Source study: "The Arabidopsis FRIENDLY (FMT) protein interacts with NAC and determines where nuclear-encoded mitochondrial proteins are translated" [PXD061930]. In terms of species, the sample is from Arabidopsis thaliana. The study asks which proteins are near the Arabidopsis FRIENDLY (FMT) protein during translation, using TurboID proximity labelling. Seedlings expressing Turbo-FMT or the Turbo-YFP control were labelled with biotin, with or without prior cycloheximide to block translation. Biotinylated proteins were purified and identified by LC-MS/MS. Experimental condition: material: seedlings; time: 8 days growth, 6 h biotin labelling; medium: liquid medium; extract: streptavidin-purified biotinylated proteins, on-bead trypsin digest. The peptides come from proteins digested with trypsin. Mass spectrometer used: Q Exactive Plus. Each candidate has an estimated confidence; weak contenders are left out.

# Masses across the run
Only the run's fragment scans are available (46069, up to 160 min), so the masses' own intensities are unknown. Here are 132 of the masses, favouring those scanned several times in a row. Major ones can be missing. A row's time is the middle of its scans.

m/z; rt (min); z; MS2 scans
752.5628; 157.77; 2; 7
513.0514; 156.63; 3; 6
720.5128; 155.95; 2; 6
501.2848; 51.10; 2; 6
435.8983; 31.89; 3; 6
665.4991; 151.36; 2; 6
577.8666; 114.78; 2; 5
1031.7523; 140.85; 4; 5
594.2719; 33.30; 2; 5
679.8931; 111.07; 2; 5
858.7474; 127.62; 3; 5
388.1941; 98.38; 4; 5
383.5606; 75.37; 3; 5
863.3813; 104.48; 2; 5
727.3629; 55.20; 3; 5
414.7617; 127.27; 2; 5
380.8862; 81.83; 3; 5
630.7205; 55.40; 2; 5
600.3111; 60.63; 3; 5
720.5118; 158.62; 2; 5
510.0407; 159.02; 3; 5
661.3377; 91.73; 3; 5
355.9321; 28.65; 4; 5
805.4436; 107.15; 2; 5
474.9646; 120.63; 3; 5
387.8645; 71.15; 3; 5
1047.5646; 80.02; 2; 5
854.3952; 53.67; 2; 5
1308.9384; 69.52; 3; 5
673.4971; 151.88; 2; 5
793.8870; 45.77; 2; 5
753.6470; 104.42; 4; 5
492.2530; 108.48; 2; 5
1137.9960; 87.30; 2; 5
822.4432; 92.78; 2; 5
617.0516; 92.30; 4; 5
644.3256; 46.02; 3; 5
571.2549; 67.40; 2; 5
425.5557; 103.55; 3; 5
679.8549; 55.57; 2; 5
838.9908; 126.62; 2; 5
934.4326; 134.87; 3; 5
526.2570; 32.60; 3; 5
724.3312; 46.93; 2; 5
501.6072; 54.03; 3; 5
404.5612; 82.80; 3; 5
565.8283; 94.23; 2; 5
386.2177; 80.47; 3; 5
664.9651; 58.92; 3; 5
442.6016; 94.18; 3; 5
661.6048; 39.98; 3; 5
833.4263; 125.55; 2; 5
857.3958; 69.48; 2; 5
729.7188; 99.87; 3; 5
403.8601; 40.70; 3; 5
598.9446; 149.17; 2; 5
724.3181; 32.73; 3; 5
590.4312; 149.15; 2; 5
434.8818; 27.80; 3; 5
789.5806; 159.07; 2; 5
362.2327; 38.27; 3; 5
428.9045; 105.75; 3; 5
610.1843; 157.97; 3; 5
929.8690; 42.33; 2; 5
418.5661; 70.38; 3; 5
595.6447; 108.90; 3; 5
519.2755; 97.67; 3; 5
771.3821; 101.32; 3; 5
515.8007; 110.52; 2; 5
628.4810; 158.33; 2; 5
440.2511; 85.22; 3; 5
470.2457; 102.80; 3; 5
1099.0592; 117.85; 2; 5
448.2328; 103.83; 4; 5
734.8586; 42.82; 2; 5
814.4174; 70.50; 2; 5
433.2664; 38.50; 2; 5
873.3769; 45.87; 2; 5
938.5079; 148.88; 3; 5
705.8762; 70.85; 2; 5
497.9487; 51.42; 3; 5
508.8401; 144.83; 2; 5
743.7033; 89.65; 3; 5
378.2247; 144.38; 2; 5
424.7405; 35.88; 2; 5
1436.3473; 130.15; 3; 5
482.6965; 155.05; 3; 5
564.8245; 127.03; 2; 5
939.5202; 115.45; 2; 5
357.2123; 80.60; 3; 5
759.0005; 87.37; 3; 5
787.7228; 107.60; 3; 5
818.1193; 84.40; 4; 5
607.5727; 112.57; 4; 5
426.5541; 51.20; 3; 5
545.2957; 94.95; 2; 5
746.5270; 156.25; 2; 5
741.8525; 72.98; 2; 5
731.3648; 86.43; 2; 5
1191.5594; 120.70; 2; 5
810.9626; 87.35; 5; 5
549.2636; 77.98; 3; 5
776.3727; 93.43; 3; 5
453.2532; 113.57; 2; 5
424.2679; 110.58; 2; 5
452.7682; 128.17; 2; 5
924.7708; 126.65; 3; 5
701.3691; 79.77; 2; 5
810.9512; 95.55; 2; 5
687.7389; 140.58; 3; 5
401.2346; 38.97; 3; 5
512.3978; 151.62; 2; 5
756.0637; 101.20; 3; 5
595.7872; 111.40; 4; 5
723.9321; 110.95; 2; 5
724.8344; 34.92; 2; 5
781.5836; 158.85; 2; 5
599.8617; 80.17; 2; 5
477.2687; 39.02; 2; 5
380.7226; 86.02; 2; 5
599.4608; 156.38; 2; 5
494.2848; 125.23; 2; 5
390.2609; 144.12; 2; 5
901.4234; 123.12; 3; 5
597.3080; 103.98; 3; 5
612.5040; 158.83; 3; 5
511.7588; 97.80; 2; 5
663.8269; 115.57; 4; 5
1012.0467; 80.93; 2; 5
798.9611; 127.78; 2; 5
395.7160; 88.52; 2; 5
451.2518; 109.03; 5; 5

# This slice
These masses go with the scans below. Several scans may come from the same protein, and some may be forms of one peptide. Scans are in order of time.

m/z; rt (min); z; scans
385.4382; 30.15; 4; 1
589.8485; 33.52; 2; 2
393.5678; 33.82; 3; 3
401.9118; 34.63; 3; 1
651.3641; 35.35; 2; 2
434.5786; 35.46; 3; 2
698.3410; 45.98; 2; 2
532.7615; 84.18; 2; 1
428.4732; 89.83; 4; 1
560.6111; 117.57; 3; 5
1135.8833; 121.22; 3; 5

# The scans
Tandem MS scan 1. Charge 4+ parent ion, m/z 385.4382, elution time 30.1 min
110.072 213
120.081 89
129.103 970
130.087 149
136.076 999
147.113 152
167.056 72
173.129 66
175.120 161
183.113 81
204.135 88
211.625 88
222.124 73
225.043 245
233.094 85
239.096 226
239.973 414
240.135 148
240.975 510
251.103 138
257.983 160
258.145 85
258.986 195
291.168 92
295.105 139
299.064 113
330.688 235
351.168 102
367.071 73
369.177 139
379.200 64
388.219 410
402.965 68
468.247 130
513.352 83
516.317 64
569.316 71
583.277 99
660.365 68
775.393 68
Explained peaks: 129.103 (y1-H2O), 130.087 (y1-NH3), 136.076 (immonium Y), 147.113 (y1), 204.135 (y2), 240.135 (b2-H2O), 258.145 (b2), 291.168 (y3), 330.688 (y7^2+), 369.177 (b3-H2O), 379.200 (y8-H2O^2+), 388.219 (y4), 468.247 (b4-H2O), 516.317 (y5), 583.277 (b5-H2O), 660.365 (y7), 775.393 (y8)
Likeliest peptide: EKEVDYDGSKPSGK
Conf.: 0.99
Alternatives: none
Source protein: hypothetical protein (AT9943_LOCUS5034, A0A7G2E565)

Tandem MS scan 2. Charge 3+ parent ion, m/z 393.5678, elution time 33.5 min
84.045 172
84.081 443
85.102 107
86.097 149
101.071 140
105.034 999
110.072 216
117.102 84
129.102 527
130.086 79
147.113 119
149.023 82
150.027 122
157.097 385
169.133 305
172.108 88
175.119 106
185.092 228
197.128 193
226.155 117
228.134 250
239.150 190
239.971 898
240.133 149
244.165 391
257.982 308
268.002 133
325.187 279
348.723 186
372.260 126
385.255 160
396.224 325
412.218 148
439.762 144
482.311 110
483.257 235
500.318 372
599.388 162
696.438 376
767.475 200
Explained peaks: 84.045 (immonium Q-NH3), 84.081 (immonium K-NH3), 101.071 (immonium Q), 129.102 (y1-H2O), 130.086 (y1-NH3), 147.113 (y1), 157.097 (a2), 185.092 (b2), 226.155 (y2-H2O), 244.165 (y2), 325.187 (internal-PVQ), 348.723 (y6^2+), 372.260 (y3), 396.224 (internal-PVQA), 412.218 (b4), 439.762 (y8-NH3^2+), 482.311 (y4-H2O), 483.257 (b5), 500.318 (y4), 599.388 (y5), 696.438 (y6), 767.475 (y7)
Likeliest peptide: SPVQAPVQKPK
Conf.: 0.99
Alternatives: none
Source protein: hypothetical protein (AT9943_LOCUS5034, A0A7G2E565)

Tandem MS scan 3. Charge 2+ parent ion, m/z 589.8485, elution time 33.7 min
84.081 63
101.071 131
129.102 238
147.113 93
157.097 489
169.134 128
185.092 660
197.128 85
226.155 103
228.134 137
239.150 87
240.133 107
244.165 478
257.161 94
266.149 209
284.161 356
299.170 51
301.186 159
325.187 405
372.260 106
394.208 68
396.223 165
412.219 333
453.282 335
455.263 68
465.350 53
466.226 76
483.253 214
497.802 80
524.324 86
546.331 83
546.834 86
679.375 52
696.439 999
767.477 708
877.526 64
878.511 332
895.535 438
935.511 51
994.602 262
The same neutral mass as scan 2, at another charge and at about the same time. The peaks in common include that scan's b2, b4, b5, y1, y2, y3, y6 and y7.
Explained peaks: 84.081 (immonium K-NH3), 101.071 (immonium Q), 129.102 (y1-H2O), 147.113 (y1), 157.097 (a2), 169.134 (internal-PV-CO), 185.092 (b2), 197.128 (internal-PV), 226.155 (y2-H2O), 228.134 (internal-VQ), 244.165 (y2), 257.161 (internal-QK), 266.149 (b3-H2O), 284.161 (b3), 299.170 (internal-VQA), 325.187 (internal-PVQ), 372.260 (y3), 394.208 (b4-H2O), 396.223 (internal-PVQA), 412.219 (b4), 453.282 (internal-PVQK), 455.263 (a5), 466.226 (b5-NH3), 483.253 (b5), 497.802 (y9^2+), 546.331 (y10^2+), 546.834 (y10^2+ iso1), 679.375 (b7), 696.439 (y6), 767.477 (y7), 878.511 (y8-NH3), 895.535 (y8), 994.602 (y9)
Likeliest peptide: SPVQAPVQKPK
Conf.: 0.99
Alternatives: none
Source protein: hypothetical protein (AT9943_LOCUS5034, A0A7G2E565)

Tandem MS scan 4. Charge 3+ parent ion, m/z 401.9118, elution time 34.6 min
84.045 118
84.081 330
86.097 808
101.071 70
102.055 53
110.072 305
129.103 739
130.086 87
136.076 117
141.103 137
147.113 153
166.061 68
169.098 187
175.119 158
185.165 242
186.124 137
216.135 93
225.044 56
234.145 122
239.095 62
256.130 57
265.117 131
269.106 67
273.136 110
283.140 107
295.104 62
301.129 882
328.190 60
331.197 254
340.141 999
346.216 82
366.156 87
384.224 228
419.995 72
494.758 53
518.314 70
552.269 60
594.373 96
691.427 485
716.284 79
Explained peaks: 84.081 (immonium K-NH3), 86.097 (immonium L/I), 129.103 (y1-H2O), 130.086 (y1-NH3), 147.113 (y1), 185.165 (a2), 328.190 (b3), 331.197 (y9^3+), 346.216 (y6^2+), 594.373 (y5), 691.427 (y6)
Likeliest peptide: LVDGKPPPRPK
Conf.: 0.90
Alternatives: none
Source protein: Eukaryotic translation initiation factor 3 subunit D (TIF3D1, P56820)

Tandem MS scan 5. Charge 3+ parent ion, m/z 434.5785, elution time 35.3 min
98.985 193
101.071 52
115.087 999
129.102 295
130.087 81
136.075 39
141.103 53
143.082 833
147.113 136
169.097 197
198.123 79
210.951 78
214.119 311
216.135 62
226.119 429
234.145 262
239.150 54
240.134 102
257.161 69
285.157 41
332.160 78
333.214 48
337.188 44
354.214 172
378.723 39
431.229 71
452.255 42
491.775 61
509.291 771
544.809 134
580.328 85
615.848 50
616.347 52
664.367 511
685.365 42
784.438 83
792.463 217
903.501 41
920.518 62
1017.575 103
Explained peaks: 101.071 (immonium Q), 115.087 (a2), 129.102 (y1-H2O), 130.087 (y1-NH3), 136.075 (immonium Y), 141.103 (internal-AP-CO), 143.082 (b2), 147.113 (y1), 169.097 (internal-AP), 198.123 (internal-PQ-CO), 214.119 (b3), 216.135 (y2-H2O), 226.119 (internal-PQ), 234.145 (y2), 240.134 (internal-AAP), 257.161 (a4), 285.157 (b4), 332.160 (internal-PAY), 333.214 (y3), 354.214 (internal-PQK), 431.229 (internal-PAYV), 452.255 (y8-NH3^2+), 509.291 (y9^2+), 544.809 (y10^2+), 580.328 (y11^2+), 615.848 (y12^2+), 616.347 (y12^2+ iso1), 664.367 (y6), 685.365 (internal-PQKPAY), 792.463 (y7), 903.501 (y8-NH3), 920.518 (y8), 1017.575 (y9)
Likeliest peptide: AAAAPQKPAYVSK
Conf.: 0.99
Alternatives: none
Source protein: hypothetical protein (AT9943_LOCUS5034, A0A7G2E565)

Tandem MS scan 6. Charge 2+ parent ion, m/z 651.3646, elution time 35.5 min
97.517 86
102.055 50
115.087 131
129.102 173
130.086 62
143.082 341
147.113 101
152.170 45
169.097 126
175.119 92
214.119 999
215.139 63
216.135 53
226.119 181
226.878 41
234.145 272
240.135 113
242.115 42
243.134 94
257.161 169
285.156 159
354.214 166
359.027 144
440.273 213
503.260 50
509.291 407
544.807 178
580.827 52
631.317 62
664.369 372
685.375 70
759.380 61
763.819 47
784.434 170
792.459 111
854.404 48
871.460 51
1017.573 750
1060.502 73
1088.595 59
The same neutral mass as scan 5, at another charge and at about the same time. Recurring here: scan 5's b4, y1, y2, y6, y7, y9, y9^2+ and y10^2+.
Explained peaks: 115.087 (a2), 129.102 (y1-H2O), 130.086 (y1-NH3), 143.082 (b2), 147.113 (y1), 169.097 (internal-AP), 214.119 (b3), 216.135 (y2-H2O), 226.119 (internal-PQ), 234.145 (y2), 240.135 (internal-AAP), 257.161 (a4), 285.156 (b4), 354.214 (internal-PQK), 509.291 (y9^2+), 544.807 (y10^2+), 664.369 (y6), 792.459 (y7), 1017.573 (y9)
Likeliest peptide: AAAAPQKPAYVSK
Conf.: 0.99
Alternatives: none
Source protein: hypothetical protein (AT9943_LOCUS5034, A0A7G2E565)

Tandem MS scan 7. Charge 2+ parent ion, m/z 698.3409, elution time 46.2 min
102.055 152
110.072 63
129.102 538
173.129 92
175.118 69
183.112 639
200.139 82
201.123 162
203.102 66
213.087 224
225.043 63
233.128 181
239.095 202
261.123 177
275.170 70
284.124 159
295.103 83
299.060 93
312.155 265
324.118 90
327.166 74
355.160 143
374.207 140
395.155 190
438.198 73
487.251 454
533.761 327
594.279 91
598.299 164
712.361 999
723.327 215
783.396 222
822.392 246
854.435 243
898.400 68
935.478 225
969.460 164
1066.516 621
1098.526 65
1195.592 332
Explained peaks: 102.055 (immonium E), 129.102 (y1-H2O), 173.129 (a2), 183.112 (b2-H2O), 200.139 (y2-H2O), 201.123 (b2), 213.087 (internal-PD), 275.170 (y3), 284.124 (internal-PDA), 312.155 (b3-H2O), 355.160 (internal-PDAA), 438.198 (internal-PQPD), 487.251 (y5), 533.761 (y11^2+), 712.361 (y7), 783.396 (y8), 854.435 (y9), 969.460 (y10), 1066.516 (y11)
Likeliest peptide: VTEPDAAPQPDGAK
Conf.: 0.99
Alternatives: none
Source protein: hypothetical protein (AT9943_LOCUS5034, A0A7G2E565)

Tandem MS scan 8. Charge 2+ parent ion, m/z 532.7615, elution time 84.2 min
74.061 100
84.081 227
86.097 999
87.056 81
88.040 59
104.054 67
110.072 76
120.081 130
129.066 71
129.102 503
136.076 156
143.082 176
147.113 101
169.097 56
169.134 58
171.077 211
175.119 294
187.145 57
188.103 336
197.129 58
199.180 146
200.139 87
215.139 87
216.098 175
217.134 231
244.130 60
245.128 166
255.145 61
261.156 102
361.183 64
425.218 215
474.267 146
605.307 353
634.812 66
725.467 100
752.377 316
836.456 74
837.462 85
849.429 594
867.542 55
Explained peaks: 74.061 (immonium T), 86.097 (immonium L/I), 87.056 (a1), 88.040 (immonium D), 104.054 (immonium M), 120.081 (immonium F), 175.119 (y1), 188.103 (a2), 216.098 (b2), 217.134 (internal-PF-CO), 245.128 (internal-PF), 361.183 (y3), 425.218 (y7^2+), 474.267 (y4), 605.307 (y5), 752.377 (y6), 849.429 (y7)
Likeliest peptide: NTPFMLADR
Conf.: 0.99
Alternatives: none
Source protein: hypothetical protein (AT9943_LOCUS5034, A0A7G2E565)

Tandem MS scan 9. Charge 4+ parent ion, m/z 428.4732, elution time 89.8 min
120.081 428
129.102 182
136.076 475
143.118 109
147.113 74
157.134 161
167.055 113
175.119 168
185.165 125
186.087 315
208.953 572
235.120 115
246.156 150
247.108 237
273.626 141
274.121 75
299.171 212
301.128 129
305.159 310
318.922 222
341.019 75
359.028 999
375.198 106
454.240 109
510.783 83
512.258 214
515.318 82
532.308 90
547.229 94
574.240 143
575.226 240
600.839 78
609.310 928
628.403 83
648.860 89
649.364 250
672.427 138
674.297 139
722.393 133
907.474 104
Explained peaks: 136.076 (immonium Y), 175.119 (y1), 246.156 (y2), 274.121 (b2-H2O), 299.171 (internal-LGQ), 305.159 (y5^2+), 375.198 (y3), 454.240 (y8^2+), 510.783 (y9^2+), 512.258 (y4), 574.240 (b4-H2O), 575.226 (b4-NH3), 609.310 (y5), 674.297 (b5-NH3), 722.393 (y6), 907.474 (y8)
Likeliest peptide: QYYHVLGQLPHEAR
Conf.: 0.99
Alternatives: none
Source protein: hypothetical protein (AT9943_LOCUS5034, A0A7G2E565)

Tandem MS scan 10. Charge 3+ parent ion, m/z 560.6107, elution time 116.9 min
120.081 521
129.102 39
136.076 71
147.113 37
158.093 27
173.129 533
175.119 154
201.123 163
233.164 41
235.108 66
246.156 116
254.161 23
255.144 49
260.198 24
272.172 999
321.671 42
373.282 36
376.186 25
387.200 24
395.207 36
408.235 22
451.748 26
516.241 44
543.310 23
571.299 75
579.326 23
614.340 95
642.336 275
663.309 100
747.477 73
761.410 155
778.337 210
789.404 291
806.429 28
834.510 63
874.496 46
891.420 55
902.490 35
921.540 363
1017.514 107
Explained peaks: 120.081 (immonium F), 136.076 (immonium Y), 158.093 (y1-NH3), 175.119 (y1), 235.108 (internal-YA), 254.161 (b2), 255.144 (y2-NH3), 272.172 (y2), 321.671 (b6^2+), 376.186 (internal-FLD), 387.200 (y3), 395.207 (b7^2+), 408.235 (b4), 451.748 (b8^2+), 516.241 (y4), 571.299 (b5), 614.340 (a6), 642.336 (b6), 663.309 (y5), 761.410 (a7), 778.337 (y6), 789.404 (b7), 874.496 (a8), 891.420 (y7), 902.490 (b8), 1017.514 (b9)
Likeliest peptide: RPPGYAFLDFEDPR
Conf.: 0.99
Alternatives: none
Source protein: Serine/arginine-rich splicing factor RSZ22 (RSZ22, O81126)
Probably co-isolated: SISSGFGILLK, charge 2, m/z 561.33; its peaks: 147.113 (y1), 201.123 (b2), 260.198 (y2), 373.282 (y3), 747.477 (y7), 834.510 (y8), 921.540 (y9)

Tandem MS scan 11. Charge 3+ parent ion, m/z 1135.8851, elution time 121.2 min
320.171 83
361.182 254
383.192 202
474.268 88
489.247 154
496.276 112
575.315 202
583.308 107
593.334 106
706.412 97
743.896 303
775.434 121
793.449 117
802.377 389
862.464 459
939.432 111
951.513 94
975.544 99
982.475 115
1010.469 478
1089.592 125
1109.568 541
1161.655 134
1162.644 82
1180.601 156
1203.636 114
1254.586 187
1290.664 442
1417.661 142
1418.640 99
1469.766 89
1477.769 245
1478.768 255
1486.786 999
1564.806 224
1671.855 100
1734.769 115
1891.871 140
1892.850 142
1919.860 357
Explained peaks: none made
Likeliest peptide: no reliable match

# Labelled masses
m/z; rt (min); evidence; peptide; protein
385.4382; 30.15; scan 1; EKEVDYDGSKPSGK; hypothetical protein (A0A7G2E565)
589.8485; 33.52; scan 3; SPVQAPVQKPK; hypothetical protein (A0A7G2E565)
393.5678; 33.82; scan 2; SPVQAPVQKPK; hypothetical protein (A0A7G2E565)
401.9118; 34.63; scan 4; LVDGKPPPRPK; TIF3D1
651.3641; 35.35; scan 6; AAAAPQKPAYVSK; hypothetical protein (A0A7G2E565)
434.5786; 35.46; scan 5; AAAAPQKPAYVSK; hypothetical protein (A0A7G2E565)
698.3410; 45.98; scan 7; VTEPDAAPQPDGAK; hypothetical protein (A0A7G2E565)
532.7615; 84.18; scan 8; NTPFMLADR; hypothetical protein (A0A7G2E565)
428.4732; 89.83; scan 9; QYYHVLGQLPHEAR; hypothetical protein (A0A7G2E565)
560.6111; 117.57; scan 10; RPPGYAFLDFEDPR; RSZ22
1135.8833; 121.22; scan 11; unlabelled; -

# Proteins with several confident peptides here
- Scans 1, 2, 3, 5, 6, 7, 8 and 9: 6 peptides of hypothetical protein (AT9943_LOCUS5034, A0A7G2E565). These scans cover residues 20-33, 178-191, 212-222, 229-241, 321-329 and 335-348 of its 439 residues.